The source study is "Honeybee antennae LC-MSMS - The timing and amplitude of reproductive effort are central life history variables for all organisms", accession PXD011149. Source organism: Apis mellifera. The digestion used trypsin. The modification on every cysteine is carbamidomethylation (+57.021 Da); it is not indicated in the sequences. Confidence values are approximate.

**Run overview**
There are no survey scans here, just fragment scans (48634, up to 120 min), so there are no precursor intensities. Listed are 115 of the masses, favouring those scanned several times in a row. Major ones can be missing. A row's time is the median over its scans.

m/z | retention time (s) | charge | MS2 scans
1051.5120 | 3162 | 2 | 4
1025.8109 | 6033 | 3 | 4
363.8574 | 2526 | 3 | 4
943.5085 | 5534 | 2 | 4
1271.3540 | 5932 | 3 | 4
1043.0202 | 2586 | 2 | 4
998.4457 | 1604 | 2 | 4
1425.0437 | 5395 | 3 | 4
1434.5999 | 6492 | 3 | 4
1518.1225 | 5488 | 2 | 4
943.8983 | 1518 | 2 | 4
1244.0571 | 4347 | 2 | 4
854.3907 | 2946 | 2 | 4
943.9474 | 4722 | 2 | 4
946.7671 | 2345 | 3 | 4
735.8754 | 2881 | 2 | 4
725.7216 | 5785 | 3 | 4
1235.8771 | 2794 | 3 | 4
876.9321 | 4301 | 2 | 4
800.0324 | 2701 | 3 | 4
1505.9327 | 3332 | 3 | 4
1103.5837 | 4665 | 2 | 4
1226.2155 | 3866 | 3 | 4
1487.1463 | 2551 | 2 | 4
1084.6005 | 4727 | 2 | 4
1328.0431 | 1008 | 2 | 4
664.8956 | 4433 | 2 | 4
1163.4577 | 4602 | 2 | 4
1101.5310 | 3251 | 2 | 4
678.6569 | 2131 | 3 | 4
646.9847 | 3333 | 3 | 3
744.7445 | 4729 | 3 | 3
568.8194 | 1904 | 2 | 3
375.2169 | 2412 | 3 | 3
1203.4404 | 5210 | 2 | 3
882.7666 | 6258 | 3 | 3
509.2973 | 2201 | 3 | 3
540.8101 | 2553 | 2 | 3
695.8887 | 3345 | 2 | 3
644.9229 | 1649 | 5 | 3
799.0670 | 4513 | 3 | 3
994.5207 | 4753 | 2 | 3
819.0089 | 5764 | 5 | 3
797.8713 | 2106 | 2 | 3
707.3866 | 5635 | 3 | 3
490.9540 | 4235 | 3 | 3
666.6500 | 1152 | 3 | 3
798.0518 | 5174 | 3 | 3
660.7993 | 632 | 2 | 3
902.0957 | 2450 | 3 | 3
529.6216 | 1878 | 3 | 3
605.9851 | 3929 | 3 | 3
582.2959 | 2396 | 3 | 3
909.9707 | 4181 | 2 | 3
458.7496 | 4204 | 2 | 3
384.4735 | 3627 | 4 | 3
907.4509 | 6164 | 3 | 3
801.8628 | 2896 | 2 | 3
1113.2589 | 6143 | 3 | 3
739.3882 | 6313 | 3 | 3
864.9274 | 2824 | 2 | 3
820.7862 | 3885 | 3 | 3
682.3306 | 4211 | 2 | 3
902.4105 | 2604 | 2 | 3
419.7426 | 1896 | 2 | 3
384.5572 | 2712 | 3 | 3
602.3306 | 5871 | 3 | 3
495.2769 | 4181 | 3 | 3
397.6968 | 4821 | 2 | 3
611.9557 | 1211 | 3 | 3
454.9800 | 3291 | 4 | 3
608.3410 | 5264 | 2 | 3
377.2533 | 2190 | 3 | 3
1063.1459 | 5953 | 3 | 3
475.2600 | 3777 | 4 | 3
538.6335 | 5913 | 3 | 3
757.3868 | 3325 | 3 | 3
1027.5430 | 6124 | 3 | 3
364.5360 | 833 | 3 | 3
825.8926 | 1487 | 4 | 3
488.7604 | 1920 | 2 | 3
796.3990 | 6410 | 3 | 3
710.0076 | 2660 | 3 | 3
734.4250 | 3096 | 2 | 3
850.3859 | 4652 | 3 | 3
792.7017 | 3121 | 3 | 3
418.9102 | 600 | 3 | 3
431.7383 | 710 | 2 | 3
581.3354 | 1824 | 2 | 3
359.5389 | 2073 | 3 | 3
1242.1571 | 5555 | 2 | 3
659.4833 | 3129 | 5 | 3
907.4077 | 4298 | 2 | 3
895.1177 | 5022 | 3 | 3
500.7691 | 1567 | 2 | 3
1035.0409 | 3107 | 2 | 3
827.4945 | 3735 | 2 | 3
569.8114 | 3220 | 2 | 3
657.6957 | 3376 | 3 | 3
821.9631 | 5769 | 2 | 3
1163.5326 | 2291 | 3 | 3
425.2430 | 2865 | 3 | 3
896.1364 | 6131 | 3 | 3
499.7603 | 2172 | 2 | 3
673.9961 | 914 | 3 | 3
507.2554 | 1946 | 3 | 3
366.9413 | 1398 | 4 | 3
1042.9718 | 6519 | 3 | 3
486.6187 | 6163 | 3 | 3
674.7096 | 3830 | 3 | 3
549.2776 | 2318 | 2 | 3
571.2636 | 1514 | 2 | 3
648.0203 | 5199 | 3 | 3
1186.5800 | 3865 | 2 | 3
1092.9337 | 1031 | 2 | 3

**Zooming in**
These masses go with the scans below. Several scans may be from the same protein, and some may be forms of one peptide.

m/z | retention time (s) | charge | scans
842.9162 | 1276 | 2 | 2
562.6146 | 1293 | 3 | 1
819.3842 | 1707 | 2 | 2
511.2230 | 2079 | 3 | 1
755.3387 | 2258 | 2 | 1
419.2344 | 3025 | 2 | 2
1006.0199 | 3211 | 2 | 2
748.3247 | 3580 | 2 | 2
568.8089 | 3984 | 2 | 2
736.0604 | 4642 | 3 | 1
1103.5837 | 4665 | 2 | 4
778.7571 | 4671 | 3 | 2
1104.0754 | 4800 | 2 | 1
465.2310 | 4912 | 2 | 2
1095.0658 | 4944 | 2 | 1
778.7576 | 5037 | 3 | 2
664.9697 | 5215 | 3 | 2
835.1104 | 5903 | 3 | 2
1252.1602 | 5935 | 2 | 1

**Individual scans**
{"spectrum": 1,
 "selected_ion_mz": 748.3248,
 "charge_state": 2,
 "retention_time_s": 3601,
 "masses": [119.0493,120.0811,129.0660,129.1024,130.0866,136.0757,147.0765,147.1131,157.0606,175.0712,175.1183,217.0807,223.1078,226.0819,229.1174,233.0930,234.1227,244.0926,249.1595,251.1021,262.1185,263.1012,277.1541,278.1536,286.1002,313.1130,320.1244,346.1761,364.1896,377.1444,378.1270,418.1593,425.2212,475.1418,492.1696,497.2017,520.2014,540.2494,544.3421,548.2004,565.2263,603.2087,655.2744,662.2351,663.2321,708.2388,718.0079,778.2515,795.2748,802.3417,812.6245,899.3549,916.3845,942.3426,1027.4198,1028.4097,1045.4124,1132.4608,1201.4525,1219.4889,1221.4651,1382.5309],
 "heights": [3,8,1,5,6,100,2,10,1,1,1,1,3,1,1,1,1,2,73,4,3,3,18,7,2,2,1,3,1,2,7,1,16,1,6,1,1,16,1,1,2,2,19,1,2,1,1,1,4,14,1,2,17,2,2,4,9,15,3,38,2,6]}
First choice: LYSSENFDDFMK, very strong, 99%
Interpreted peaks:
- imm F, 120.0811
- y1-18, 129.1024
- y1-17, 130.0866
- imm Y, 136.0757
- int. SS-28, 147.0765
- y1, 147.1131
- int. SS-18, 157.0606
- int. SS, 175.0712
- int. SE, 217.0807
- int. YS-28, 223.1078
- int. EN-18, 226.0819
- int. YS-18, 233.0930
- int. NF-28, 234.1227
- int. EN, 244.0926
- a2, 249.1595
- int. YS, 251.1021
- int. NF, 262.1185
- int. FD, 263.1012
- b2, 277.1541
- y2, 278.1536
- b3-18, 346.1761
- b3, 364.1896
- int. NFD, 377.1444
- int. FDD, 378.1270
- int. SSEN, 418.1593
- y3, 425.2212
- int. NFDD, 492.1696
- y4, 540.2494
- y5, 655.2744
- y6, 802.3417
- y7-17, 899.3549
- y7, 916.3845
- y8-18, 1027.4198
- y8-17, 1028.4097
- y9, 1132.4608
- b10-17, 1201.4525
- y10, 1219.4889

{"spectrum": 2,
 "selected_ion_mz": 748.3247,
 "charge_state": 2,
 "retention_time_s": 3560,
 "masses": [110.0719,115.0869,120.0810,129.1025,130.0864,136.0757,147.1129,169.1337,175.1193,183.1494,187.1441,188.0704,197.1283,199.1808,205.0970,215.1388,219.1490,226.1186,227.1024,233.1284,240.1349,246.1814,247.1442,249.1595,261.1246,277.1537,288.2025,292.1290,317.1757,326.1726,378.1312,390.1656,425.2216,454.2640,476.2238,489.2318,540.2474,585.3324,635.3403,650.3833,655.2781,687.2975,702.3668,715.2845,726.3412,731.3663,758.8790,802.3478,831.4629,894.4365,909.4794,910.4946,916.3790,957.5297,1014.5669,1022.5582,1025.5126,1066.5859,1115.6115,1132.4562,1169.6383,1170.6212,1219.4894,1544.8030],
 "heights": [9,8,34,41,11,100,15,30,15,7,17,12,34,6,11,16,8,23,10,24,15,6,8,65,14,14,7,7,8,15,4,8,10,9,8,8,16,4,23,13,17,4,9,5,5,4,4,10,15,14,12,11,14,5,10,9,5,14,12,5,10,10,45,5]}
Same precursor as scan 1. The peaks in common include that scan's y1, y3, y4, y5, y6, y7, y9 and y10.
First choice: LYSSENFDDFMK, very strong, 99%
Interpreted peaks:
- imm F, 120.0810
- y1-18, 129.1025
- y1-17, 130.0864
- imm Y, 136.0757
- y1, 147.1129
- a2, 249.1595
- y2-17, 261.1246
- b2, 277.1537
- int. FDD, 378.1312
- y3, 425.2216
- y4, 540.2474
- y5, 655.2781
- y6, 802.3478
- y7, 916.3790
- y9, 1132.4562
- y10, 1219.4894

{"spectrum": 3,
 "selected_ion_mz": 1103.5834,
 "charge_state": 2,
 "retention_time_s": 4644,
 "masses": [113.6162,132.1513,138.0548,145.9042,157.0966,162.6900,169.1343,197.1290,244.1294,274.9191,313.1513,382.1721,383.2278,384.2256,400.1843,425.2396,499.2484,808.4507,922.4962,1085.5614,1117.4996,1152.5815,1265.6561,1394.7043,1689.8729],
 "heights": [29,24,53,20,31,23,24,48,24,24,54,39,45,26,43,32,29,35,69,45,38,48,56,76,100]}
First choice: VGSSVSPVVELTENNGLYTLK, strong, 90%
Interpreted peaks:
- b2, 157.0966
- int. PV-28, 169.1343
- int. PV, 197.1290
- b3, 244.1294
- b4-18, 313.1513
- int. VSPV, 383.2278
- int. PVVE, 425.2396
- b6-18, 499.2484
- y7, 808.4507
- y8, 922.4962
- y10, 1152.5815
- y11, 1265.6561
- y12, 1394.7043
- y15, 1689.8729

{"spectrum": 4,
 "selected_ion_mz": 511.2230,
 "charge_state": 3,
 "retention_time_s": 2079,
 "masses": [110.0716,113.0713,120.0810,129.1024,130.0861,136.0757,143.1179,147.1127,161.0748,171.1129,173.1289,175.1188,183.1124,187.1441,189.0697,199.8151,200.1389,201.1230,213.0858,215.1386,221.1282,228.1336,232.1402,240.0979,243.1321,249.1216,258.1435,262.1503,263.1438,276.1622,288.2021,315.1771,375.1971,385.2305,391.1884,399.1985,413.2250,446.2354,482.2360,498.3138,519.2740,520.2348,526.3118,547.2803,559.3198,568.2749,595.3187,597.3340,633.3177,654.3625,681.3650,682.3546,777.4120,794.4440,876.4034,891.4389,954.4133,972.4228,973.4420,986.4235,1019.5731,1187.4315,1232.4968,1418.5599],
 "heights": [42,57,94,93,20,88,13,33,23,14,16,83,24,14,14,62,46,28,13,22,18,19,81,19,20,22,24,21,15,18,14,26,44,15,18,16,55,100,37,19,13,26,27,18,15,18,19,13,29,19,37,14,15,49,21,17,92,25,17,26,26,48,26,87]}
First choice: LGEEFEEETVDGR, carrying a sodium ion in place of a proton (+21.982 Da) at an undetermined site, strong, 90%
Interpreted peaks:
- imm F, 120.0810
- a2, 143.1179
- b2, 171.1129
- y1, 175.1188
- y2, 232.1402
- y4, 446.2354
- y5, 547.2803
- y10, 1232.4968
- y12, 1418.5599

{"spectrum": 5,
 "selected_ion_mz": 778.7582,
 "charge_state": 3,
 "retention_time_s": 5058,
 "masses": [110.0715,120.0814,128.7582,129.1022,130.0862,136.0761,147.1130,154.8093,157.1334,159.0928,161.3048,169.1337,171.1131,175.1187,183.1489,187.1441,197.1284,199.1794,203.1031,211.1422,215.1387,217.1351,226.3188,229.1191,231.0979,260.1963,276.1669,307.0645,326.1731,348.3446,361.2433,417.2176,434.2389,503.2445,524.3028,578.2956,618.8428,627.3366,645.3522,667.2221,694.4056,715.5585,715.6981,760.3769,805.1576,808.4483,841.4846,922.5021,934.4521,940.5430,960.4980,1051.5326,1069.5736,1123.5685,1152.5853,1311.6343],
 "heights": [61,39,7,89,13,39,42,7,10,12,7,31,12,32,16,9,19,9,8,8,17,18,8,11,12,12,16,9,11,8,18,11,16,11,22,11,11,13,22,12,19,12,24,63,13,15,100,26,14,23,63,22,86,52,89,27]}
Relative to scan 3, this peptide measures about 128.10 Da heavier. Shared peaks include that scan's y7, y8 and y10.
First choice: KVGSSVSPVVELTENNGLYTLK, very strong, 99%
Interpreted peaks:
- y1-18, 129.1022
- y1-17, 130.0862
- imm Y, 136.0761
- y1, 147.1130
- int. PV-28, 169.1337
- int. GL, 171.1131
- int. LT-28, 187.1441
- int. PV, 197.1284
- int. TE-28, 203.1031
- b2-17, 211.1422
- int. LT, 215.1387
- int. VE, 229.1191
- int. TE, 231.0979
- y2, 260.1963
- y3, 361.2433
- y4, 524.3028
- b7-18, 627.3366
- b7, 645.3522
- y6, 694.4056
- y7, 808.4483
- b9, 841.4846
- y8, 922.5021
- b10, 940.5430
- y9, 1051.5326
- b11, 1069.5736
- y10, 1152.5853

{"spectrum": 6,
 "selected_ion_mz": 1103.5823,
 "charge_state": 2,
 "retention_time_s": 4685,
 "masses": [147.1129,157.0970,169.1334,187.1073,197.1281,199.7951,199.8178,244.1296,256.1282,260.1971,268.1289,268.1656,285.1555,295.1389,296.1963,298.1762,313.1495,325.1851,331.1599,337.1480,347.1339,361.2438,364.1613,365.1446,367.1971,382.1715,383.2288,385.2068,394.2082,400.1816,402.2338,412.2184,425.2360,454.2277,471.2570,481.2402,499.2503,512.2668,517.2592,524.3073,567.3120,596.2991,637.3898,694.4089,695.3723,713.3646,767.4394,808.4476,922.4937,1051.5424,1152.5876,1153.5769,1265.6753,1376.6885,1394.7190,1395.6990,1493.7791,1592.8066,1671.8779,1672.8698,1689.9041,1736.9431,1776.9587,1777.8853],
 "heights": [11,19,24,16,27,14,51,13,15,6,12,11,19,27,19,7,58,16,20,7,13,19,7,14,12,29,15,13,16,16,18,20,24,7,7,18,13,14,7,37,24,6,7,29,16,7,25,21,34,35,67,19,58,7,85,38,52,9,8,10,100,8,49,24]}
The same precursor as scan 3. Shared peaks include that scan's b2, b3, y7, y8, y10, y11, y12 and y15.
First choice: VGSSVSPVVELTENNGLYTLK, very strong, 99%
Interpreted peaks:
- y1, 147.1129
- b2, 157.0970
- int. PV-28, 169.1334
- int. SV, 187.1073
- int. PV, 197.1281
- b3, 244.1296
- y2, 260.1971
- int. NGL, 285.1555
- int. PVV, 296.1963
- b4-18, 313.1495
- b4, 331.1599
- y3, 361.2438
- int. VSPV, 383.2288
- b5-18, 412.2184
- int. PVVE, 425.2360
- b6-18, 499.2503
- b6, 517.2592
- y4, 524.3073
- b7-18, 596.2991
- y5, 637.3898
- y6, 694.4089
- b8-18, 695.3723
- y7, 808.4476
- y8, 922.4937
- y9, 1051.5424
- y10, 1152.5876
- y11, 1265.6753
- y12-18, 1376.6885
- y12, 1394.7190
- y13, 1493.7791
- y15-18, 1671.8779
- y15-17, 1672.8698
- y15, 1689.9041
- y16, 1776.9587

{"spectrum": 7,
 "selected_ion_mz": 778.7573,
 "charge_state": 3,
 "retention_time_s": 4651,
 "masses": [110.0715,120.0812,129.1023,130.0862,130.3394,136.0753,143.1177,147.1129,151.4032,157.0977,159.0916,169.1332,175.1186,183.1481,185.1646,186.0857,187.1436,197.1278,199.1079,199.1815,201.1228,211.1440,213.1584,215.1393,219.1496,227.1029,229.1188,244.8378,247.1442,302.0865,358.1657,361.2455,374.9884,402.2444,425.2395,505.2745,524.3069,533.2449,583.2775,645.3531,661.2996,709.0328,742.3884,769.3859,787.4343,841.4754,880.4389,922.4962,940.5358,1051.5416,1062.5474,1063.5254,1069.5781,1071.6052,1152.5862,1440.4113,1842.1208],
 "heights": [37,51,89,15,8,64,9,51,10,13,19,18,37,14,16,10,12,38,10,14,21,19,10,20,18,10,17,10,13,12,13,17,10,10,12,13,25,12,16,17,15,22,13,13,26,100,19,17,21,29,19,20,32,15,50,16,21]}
Same precursor as scan 5, but 7 min earlier. Shared peaks include scan 5's b10, b11, y1, y3, y4, y8, y9 and y10.
First choice: KVGSSVSPVVELTENNGLYTLK, strong, 90%
Interpreted peaks:
- y1-18, 129.1023
- y1-17, 130.0862
- imm Y, 136.0753
- y1, 147.1129
- b2-17, 211.1440
- y3, 361.2455
- int. PVVE, 425.2395
- y4, 524.3069
- b7, 645.3531
- b9, 841.4754
- y8, 922.4962
- b10, 940.5358
- y9, 1051.5416
- b11, 1069.5781
- y10, 1152.5862

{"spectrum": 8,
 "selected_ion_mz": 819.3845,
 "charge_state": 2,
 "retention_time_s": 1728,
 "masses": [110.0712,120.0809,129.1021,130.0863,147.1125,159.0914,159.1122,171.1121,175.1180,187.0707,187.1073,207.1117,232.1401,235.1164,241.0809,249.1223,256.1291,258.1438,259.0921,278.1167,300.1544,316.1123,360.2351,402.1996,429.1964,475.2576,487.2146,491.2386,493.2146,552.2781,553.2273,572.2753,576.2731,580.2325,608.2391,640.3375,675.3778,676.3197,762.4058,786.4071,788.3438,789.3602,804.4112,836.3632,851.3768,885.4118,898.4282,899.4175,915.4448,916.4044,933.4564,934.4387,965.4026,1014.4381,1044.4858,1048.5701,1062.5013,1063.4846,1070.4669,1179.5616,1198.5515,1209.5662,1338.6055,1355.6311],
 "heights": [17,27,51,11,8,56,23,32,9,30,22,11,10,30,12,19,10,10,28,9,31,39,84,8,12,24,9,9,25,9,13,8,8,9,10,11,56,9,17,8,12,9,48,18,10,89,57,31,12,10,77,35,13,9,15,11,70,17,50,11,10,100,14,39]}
First choice: LGEEFEEETVDGRK, very strong, 99%
Interpreted peaks:
- imm F, 120.0809
- y1-18, 129.1021
- y1-17, 130.0863
- y1, 147.1125
- b2, 171.1121
- int. GE, 187.0707
- int. EE-18, 241.0809
- int. EE, 259.0921
- b3, 300.1544
- int. GEE, 316.1123
- y3, 360.2351
- b4, 429.1964
- y4, 475.2576
- b5, 576.2731
- y6, 675.3778
- y7-18, 786.4071
- y7, 804.4112
- y8-18, 915.4448
- y8, 933.4564
- y9-18, 1044.4858
- y9, 1062.5013
- y10, 1209.5662
- y11, 1338.6055

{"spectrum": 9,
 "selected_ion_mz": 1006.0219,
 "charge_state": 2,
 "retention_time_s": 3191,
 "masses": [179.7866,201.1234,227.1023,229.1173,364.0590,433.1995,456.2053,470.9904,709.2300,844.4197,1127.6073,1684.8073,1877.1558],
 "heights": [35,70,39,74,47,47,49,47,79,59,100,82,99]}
First choice: DIVPETQTGLIQDETPVR, weak, 60%; else something unlisted, weak, 40%
Interpreted peaks:
- a2, 201.1234
- b2, 229.1173
- int. PETQ, 456.2053
- y7, 844.4197
- y10, 1127.6073

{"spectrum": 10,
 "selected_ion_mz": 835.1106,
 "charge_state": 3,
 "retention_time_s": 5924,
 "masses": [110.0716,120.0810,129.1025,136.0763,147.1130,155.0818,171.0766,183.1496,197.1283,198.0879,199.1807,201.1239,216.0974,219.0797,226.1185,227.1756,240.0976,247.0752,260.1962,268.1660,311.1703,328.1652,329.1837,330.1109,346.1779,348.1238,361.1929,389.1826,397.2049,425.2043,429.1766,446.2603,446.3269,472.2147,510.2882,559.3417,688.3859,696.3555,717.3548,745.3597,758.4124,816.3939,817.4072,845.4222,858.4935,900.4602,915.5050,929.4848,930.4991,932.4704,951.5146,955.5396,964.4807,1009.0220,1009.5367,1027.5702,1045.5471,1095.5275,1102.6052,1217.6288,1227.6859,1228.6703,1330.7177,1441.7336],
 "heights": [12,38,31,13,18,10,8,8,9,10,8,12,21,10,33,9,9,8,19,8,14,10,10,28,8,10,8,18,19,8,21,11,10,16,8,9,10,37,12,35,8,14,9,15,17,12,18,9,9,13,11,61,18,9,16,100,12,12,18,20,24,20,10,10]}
First choice: NTLPQYTVQQLDFPGIEIADIK, very strong, 99%
Interpreted peaks:
- imm F, 120.0810
- y1-18, 129.1025
- imm Y, 136.0763
- y1, 147.1130
- b2-18, 198.0879
- b2, 216.0974
- y2, 260.1962
- int. PGI, 268.1660
- b3-18, 311.1703
- b3, 329.1837
- int. PQY, 389.1826
- int. PGIE, 397.2049
- y4, 446.2603
- int. PGIEI, 510.2882
- y5, 559.3417
- y6, 688.3859
- b6, 717.3548
- y8, 858.4935
- b8-17, 900.4602
- y9, 955.5396
- b9, 1045.5471
- y10, 1102.6052
- y11, 1217.6288
- y12, 1330.7177
- y13-17, 1441.7336

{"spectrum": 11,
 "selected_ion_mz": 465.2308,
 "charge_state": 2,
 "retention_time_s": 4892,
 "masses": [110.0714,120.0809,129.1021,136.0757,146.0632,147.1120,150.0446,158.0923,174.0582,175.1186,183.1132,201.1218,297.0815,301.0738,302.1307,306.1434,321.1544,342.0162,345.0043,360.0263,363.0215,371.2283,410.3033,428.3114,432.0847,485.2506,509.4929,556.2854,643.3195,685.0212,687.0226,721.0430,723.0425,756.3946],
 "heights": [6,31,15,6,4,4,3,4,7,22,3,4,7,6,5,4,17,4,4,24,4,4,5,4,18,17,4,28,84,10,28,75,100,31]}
First choice: [+42.0106]-MLSAFYR, strong, 95%
Interpreted peaks:
- imm F, 120.0809
- imm Y, 136.0757
- a1, 146.0632
- y1-17, 158.0923
- b1, 174.0582
- y1, 175.1186
- int. LS-18, 183.1132
- int. LS, 201.1218
- int. SAF, 306.1434
- y2-17, 321.1544
- y3, 485.2506
- y4, 556.2854
- y5, 643.3195

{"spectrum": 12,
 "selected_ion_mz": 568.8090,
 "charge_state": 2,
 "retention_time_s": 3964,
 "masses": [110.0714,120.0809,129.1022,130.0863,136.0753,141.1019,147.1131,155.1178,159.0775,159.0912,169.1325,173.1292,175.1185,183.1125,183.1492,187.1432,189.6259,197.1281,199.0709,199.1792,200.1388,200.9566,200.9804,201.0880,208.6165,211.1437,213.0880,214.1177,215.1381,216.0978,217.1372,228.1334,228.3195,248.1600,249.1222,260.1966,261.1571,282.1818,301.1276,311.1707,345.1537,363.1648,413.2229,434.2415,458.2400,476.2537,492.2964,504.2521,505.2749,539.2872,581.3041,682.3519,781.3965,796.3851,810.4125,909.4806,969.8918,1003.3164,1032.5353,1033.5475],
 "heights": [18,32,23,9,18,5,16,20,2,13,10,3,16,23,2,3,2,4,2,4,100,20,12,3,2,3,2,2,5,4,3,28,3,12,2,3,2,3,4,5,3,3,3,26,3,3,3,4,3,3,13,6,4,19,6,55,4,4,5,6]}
First choice: NILNTFWTK, very strong, 99%
Interpreted peaks:
- imm F, 120.0809
- y1-18, 129.1022
- y1-17, 130.0863
- y1, 147.1131
- imm W, 159.0912
- a2, 200.1388
- int. NT, 216.0978
- b2, 228.1334
- y2, 248.1600
- int. TF, 249.1222
- int. NTF-18, 345.1537
- int. NTF, 363.1648
- y3, 434.2415
- b5-17, 539.2872
- y4, 581.3041
- y5, 682.3519
- y6, 796.3851
- y7, 909.4806

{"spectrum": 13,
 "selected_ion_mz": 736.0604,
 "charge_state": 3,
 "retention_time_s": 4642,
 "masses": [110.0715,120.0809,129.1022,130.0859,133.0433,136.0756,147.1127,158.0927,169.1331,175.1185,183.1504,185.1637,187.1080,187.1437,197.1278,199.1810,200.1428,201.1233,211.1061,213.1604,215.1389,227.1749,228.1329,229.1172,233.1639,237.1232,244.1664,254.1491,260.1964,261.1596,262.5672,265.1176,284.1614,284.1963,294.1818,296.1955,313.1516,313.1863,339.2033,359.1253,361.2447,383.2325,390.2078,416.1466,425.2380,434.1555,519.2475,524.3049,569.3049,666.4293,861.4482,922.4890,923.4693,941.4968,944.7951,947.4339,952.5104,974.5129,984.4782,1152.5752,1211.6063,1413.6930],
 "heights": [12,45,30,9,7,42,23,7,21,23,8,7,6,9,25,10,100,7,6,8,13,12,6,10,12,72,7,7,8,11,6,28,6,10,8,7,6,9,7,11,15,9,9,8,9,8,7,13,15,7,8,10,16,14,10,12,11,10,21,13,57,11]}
The same neutral mass as scan 6, in a different charge state. Shared peaks include scan 6's y1, y2, y3, y4, y8 and y10.
First choice: VGSSVSPVVELTENNGLYTLK, strong, 90%
Interpreted peaks:
- a2, 129.1022
- y1-17, 130.0859
- imm Y, 136.0756
- y1, 147.1127
- y4-17(2+), 254.1491
- y2, 260.1964
- int. VSP, 284.1614
- int. PVV, 296.1955
- b4-18, 313.1516
- y6-17(2+), 339.2033
- y3, 361.2447
- int. PVVE, 425.2380
- y4, 524.3049
- y8, 922.4890
- b10-18, 923.4693
- b10, 941.4968
- y10, 1152.5752

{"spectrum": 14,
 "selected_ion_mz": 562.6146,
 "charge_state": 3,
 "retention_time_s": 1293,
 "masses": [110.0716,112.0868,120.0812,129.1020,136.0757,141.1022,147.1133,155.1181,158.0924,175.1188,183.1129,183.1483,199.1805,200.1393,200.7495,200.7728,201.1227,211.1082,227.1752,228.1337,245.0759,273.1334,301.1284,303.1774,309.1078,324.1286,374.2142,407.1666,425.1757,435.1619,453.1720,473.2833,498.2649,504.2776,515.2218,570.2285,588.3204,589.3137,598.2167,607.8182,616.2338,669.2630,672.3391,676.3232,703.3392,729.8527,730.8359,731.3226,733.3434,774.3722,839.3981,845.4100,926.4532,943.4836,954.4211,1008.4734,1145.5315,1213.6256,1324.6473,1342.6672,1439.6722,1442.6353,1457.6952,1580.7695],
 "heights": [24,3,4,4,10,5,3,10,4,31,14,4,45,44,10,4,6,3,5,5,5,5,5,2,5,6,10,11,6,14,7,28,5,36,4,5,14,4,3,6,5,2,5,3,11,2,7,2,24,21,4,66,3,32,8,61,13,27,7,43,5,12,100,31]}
First choice: NLDENRPIGGDSLER picked at isotope +1, very strong, 99%
Interpreted peaks:
- imm R-17, 112.0868
- y1-17, 158.0924
- y1, 175.1188
- int. SL-18, 183.1129
- a2, 200.1393
- int. SL, 201.1227
- b2-17, 211.1082
- b2, 228.1337
- int. DE, 245.0759
- y4, 504.2776
- int. DENR, 515.2218
- y6, 676.3232
- y7, 733.3434
- b7, 839.3981
- y9-17, 926.4532
- y9, 943.4836
- y11, 1213.6256
- y12-18, 1324.6473
- y12, 1342.6672
- y13-18, 1439.6722
- y13, 1457.6952

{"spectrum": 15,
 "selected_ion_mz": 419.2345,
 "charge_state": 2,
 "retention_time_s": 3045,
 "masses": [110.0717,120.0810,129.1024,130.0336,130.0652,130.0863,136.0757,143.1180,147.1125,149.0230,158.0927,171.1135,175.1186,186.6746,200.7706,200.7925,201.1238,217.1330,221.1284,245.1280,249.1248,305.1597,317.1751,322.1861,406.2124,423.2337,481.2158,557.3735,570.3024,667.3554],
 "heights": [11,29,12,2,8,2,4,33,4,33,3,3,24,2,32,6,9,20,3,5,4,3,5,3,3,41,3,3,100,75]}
First choice: GLPFTFR, very strong, 99%
Interpreted peaks:
- imm F, 120.0810
- a2, 143.1180
- y1-17, 158.0927
- b2, 171.1135
- y1, 175.1186
- int. PF-28, 217.1330
- int. FT-28, 221.1284
- int. PF, 245.1280
- int. FT, 249.1248
- y2-17, 305.1597
- y2, 322.1861
- y3-17, 406.2124
- y3, 423.2337
- y4, 570.3024
- y5, 667.3554

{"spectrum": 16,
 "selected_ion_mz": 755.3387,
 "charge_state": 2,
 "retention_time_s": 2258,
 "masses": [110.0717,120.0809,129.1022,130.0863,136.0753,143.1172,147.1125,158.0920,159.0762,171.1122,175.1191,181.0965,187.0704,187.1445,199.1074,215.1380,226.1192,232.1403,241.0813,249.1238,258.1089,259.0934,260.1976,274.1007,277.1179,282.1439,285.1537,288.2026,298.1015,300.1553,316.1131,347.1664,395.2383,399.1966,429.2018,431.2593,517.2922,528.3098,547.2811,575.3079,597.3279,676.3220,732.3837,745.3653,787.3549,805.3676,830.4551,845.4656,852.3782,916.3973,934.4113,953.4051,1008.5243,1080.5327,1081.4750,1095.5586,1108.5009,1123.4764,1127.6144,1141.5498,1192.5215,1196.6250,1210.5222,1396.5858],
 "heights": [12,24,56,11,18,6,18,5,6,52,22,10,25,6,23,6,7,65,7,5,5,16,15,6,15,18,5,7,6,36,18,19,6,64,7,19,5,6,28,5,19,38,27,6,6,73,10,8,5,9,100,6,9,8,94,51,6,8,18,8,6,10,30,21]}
Compared with scan 4, the neutral mass is about 21.98 Da lighter. The peaks in common include scan 4's b2, y1, y2 and y5. Shifted by that mass: that scan's y10 to 1210.5222, y12 to 1396.5858.
First choice: LGEEFEEETVDGR, very strong, 99%
Interpreted peaks:
- imm F, 120.0809
- a2, 143.1172
- y1-17, 158.0920
- int. GE-28, 159.0762
- b2, 171.1122
- y1, 175.1191
- int. GE, 187.0704
- y2, 232.1403
- int. EE-18, 241.0813
- int. EF-28, 249.1238
- int. EE, 259.0934
- int. EF, 277.1179
- b3-18, 282.1439
- int. GEE-18, 298.1015
- b3, 300.1553
- int. GEE, 316.1131
- y3, 347.1664
- b4, 429.2018
- y5, 547.2811
- y6, 676.3220
- y7-18, 787.3549
- y7, 805.3676
- y8-18, 916.3973
- y8, 934.4113
- y9, 1081.4750
- y10-18, 1192.5215
- y10, 1210.5222
- y12, 1396.5858

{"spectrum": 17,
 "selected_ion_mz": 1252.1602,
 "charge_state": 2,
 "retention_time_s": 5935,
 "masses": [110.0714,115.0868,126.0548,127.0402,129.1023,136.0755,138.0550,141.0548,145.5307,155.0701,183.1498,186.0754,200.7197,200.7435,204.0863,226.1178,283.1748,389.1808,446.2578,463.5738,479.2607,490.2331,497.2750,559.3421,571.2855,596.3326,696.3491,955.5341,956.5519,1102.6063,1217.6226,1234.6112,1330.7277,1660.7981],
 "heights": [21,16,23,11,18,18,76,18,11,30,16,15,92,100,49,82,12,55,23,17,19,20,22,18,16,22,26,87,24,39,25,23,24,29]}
The same neutral mass as scan 10, in a different charge state and at about the same time. Shared peaks include scan 10's y4, y5, y9, y10, y11 and y12.
First choice: NTLPQYTVQQLDFPGIEIADIK, strong, 90%
Interpreted peaks:
- y1-18, 129.1023
- imm Y, 136.0755
- int. PQY, 389.1808
- y4, 446.2578
- y5, 559.3421
- y9, 955.5341
- y10, 1102.6063
- y11, 1217.6226
- y12, 1330.7277

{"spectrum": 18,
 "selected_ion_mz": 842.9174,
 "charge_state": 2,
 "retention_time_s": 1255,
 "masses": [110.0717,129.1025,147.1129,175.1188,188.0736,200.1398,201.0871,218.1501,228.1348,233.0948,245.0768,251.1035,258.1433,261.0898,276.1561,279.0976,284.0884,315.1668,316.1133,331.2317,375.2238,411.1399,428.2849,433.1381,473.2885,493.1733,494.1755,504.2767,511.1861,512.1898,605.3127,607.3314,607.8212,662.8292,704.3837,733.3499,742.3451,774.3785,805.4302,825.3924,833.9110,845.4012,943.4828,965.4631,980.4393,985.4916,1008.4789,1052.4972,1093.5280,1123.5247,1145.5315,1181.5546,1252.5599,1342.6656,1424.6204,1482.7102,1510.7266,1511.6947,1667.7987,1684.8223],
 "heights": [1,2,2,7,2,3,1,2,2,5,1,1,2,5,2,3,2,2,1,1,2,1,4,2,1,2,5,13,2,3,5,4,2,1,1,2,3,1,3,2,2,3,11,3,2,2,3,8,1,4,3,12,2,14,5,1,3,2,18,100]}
First choice: NLDENRPIGGDSLER, strong, 90%
Interpreted peaks:
- y1, 175.1188
- a2, 200.1398
- b2, 228.1348
- a3, 315.1668
- y4, 504.2767
- y12-18(2+), 662.8292
- y7, 733.3499
- b6, 742.3451
- p-18(2+), 833.9110
- y9, 943.4828
- b11, 1181.5546
- y12, 1342.6656
- a14, 1482.7102
- b14, 1510.7266
- p, 1684.8223

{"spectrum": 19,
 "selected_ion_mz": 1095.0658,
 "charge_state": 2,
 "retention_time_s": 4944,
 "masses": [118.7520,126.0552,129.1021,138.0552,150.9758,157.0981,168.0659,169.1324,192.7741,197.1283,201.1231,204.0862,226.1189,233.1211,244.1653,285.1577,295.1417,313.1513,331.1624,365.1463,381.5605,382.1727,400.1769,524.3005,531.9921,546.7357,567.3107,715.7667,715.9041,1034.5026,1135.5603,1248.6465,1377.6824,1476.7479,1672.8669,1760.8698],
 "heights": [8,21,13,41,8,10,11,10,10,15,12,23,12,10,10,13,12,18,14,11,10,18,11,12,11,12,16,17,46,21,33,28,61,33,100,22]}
First choice: VGSSVSPVVELTEN[-17.0265]NGLYTLK, very weak, 20%; else VGSSVSPVVELTENN[-17.0265]GLYTLK, very weak, 20%; else something unlisted, weak, 60%
The doubt is over which residue is modified.
Interpreted peaks for the leading candidate:
- a2, 129.1021
- b2, 157.0981
- int. PV-28, 169.1324
- int. PV, 197.1283
- b3-18, 226.1189
- b4-18, 313.1513
- b4, 331.1624
- int. N[-17.0265]NGL, 382.1727
- y4, 524.3005
- y9, 1034.5026
- y10, 1135.5603
- y11, 1248.6465
- y12, 1377.6824
- y13, 1476.7479
- y15, 1672.8669

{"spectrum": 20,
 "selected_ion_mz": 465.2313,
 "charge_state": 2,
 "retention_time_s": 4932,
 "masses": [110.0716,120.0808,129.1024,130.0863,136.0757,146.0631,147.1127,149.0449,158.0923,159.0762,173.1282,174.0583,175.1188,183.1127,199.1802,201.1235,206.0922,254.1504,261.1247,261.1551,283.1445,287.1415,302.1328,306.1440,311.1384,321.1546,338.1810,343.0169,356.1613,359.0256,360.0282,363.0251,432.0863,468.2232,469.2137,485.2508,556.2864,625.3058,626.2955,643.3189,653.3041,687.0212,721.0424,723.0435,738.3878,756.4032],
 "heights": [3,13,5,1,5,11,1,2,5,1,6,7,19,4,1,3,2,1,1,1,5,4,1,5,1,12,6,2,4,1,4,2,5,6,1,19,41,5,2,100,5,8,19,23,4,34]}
The same precursor as scan 11. The peaks in common include scan 11's b1, y1, y3, y4 and y5.
First choice: [+42.0106]-MLSAFYR, strong, 95%
Interpreted peaks:
- imm F, 120.0808
- imm Y, 136.0757
- a1, 146.0631
- y1-17, 158.0923
- int. SA, 159.0762
- int. LS-28, 173.1282
- b1, 174.0583
- y1, 175.1188
- int. LS-18, 183.1127
- int. LS, 201.1235
- int. FY-28, 283.1445
- b2, 287.1415
- int. SAF, 306.1440
- int. FY, 311.1384
- y2-17, 321.1546
- y2, 338.1810
- b3-18, 356.1613
- y3-17, 468.2232
- y3, 485.2508
- y4, 556.2864
- y5-18, 625.3058
- y5-17, 626.2955
- y5, 643.3189
- y6-18, 738.3878
- y6, 756.4032

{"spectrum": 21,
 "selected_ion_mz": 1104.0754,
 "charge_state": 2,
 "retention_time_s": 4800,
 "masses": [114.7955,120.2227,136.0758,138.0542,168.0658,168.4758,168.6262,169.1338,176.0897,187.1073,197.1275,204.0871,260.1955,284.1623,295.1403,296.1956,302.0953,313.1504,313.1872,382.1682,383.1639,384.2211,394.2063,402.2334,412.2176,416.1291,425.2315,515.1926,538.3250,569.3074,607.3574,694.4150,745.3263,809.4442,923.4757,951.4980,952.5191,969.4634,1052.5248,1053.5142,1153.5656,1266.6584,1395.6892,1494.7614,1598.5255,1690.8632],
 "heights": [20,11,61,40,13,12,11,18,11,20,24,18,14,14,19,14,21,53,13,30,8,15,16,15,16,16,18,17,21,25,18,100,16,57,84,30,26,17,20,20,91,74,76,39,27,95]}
Relative to scan 13, this peptide measures about 0.98 Da heavier. Recurring here: that scan's y2. Shifted by that mass: scan 13's y8 to 923.4757, y10 to 1153.5656.
First choice: VGSSVSPVVELTENN[+0.9840]GLYTLK, very strong, 98%
Interpreted peaks:
- imm Y, 136.0758
- int. PV-28, 169.1338
- int. SV, 187.1073
- int. PV, 197.1275
- y2, 260.1955
- int. PVV, 296.1956
- b4-18, 313.1504
- b5-18, 412.2176
- int. PVVEL, 538.3250
- y6, 694.4150
- y7, 809.4442
- y8, 923.4757
- y9, 1052.5248
- y10, 1153.5656
- y11, 1266.6584
- y12, 1395.6892
- y13, 1494.7614
- y15, 1690.8632

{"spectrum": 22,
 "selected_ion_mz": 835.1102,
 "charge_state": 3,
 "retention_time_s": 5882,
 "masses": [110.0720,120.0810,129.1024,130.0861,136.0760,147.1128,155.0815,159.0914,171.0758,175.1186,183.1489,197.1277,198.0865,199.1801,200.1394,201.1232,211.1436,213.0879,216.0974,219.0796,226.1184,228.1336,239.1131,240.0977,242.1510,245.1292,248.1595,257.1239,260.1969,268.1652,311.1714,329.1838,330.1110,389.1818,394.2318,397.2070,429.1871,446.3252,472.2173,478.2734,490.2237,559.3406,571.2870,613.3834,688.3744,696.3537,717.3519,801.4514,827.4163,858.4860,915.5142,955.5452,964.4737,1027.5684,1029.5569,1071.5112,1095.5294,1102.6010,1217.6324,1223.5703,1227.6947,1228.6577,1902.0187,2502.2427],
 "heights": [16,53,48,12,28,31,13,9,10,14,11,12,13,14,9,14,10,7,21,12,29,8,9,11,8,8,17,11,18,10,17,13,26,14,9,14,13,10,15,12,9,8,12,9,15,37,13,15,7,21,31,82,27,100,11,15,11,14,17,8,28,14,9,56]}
The same precursor as scan 10. The peaks in common include scan 10's y1, y2, y5, y6, y8, y9, y10 and y11.
First choice: NTLPQYTVQQLDFPGIEIADIK, very strong, 99%
Interpreted peaks:
- imm F, 120.0810
- y1-18, 129.1024
- y1-17, 130.0861
- imm Y, 136.0760
- y1, 147.1128
- b2-18, 198.0865
- b2, 216.0974
- y2, 260.1969
- int. PGI, 268.1652
- b3-18, 311.1714
- b3, 329.1838
- int. PQY, 389.1818
- int. PGIE, 397.2070
- y9(2+), 478.2734
- int. PQYT, 490.2237
- y5, 559.3406
- y6, 688.3744
- b6, 717.3519
- y7, 801.4514
- y8, 858.4860
- y9, 955.5452
- y10, 1102.6010
- y11, 1217.6324

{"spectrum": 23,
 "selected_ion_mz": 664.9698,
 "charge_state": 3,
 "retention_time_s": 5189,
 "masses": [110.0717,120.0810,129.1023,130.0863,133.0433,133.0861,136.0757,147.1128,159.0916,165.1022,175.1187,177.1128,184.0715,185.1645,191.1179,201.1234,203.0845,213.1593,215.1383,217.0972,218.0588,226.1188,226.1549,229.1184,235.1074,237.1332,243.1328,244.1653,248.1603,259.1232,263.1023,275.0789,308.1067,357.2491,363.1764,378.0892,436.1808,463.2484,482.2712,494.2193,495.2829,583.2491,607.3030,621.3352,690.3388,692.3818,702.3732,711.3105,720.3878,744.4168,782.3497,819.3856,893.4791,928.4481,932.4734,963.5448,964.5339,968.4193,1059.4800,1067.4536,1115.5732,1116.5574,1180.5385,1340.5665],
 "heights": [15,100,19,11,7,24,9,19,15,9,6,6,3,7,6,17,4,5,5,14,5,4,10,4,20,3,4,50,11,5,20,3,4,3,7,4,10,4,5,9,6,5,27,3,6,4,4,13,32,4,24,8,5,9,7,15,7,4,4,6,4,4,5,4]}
First choice: FDFCGCGWPQHMLIPK, strong, 90%
Interpreted peaks:
- imm H, 110.0717
- imm F, 120.0810
- y1-18, 129.1023
- y1-17, 130.0863
- imm C(cam), 133.0433
- y1, 147.1128
- imm W, 159.0916
- y2-18, 226.1549
- a2, 235.1074
- y2, 244.1653
- b2, 263.1023
- int. GCG, 275.0789
- y3, 357.2491
- int. PQH, 363.1764
- int. CGC, 378.0892
- y8(2+), 482.2712
- int. PQHM, 494.2193
- int. PQHML, 607.3030
- int. PQHMLI, 720.3878
- y8, 963.5448

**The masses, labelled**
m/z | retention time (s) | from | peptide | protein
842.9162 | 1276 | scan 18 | NLDENRPIGGDSLER | Phenoloxidase subunit A3 (A0A8U1BYZ9)
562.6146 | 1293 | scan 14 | NLDENRPIGGDSLER picked at isotope +1 | Phenoloxidase subunit A3 (A0A8U1BYZ9)
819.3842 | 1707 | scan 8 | LGEEFEEETVDGRK | Fatty acid-binding protein, muscle (A0A7M7H193)
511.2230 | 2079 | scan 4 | LGEEFEEETVDGR, carrying a sodium ion in place of a proton (+21.982 Da) at an undetermined site | Fatty acid-binding protein, muscle (A0A7M7H193)
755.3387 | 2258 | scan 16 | LGEEFEEETVDGR | Fatty acid-binding protein, muscle (A0A7M7H193)
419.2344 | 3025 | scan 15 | GLPFTFR | Phenoloxidase subunit A3 (A0A8U1BYZ9)
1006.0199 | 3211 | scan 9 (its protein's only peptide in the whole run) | DIVPETQTGLIQDETPVR (uncertain) | Uncharacterized protein LOC725662 isoform X1 (A0A7M7MVK3), if the peptide is right (rests on one peptide)
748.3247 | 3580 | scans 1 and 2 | LYSSENFDDFMK | a variant or close relative of Fatty acid-binding protein, muscle (A0A7M7H193)
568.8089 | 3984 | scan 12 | NILNTFWTK | Phenoloxidase subunit A3 (A0A8U1BYZ9)
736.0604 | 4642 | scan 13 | VGSSVSPVVELTENNGLYTLK | Fatty acid-binding protein, muscle (A0A7M7H193)
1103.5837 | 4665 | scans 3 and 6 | VGSSVSPVVELTENNGLYTLK | Fatty acid-binding protein, muscle (A0A7M7H193)
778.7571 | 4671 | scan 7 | KVGSSVSPVVELTENNGLYTLK | Fatty acid-binding protein, muscle (A0A7M7H193)
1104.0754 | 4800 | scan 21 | VGSSVSPVVELTENN[+0.9840]GLYTLK | Fatty acid-binding protein, muscle (A0A7M7H193)
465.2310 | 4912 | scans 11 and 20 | [+42.0106]-MLSAFYR | Fatty acid-binding protein, muscle (A0A7M7H193)
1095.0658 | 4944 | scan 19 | VGSSVSPVVELTEN[-17.0265]NGLYTLK (only a guess) | Fatty acid-binding protein, muscle (A0A7M7H193), if the peptide is right
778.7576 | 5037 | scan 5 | KVGSSVSPVVELTENNGLYTLK | Fatty acid-binding protein, muscle (A0A7M7H193)
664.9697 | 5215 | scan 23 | FDFCGCGWPQHMLIPK | Phenoloxidase subunit A3 (A0A8U1BYZ9)
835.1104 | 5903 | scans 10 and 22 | NTLPQYTVQQLDFPGIEIADIK | Phenoloxidase subunit A3 (A0A8U1BYZ9)
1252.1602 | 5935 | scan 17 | NTLPQYTVQQLDFPGIEIADIK | Phenoloxidase subunit A3 (A0A8U1BYZ9)

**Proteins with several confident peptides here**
- Scans 1, 2, 3, 4, 5, 6, 7, 8, 11, 13, 16, 20 and 21: 6 peptides of Fatty acid-binding protein, muscle (408689, A0A7M7H193) or of its close relatives. Scan 19 may belong here too.
- Scans 10, 12, 14, 15, 17, 18, 22 and 23: 5 peptides of Phenoloxidase subunit A3 (406155, A0A8U1BYZ9). These scans cover residues 417-438, 446-454, 513-519 and 561-591 of its 693 residues.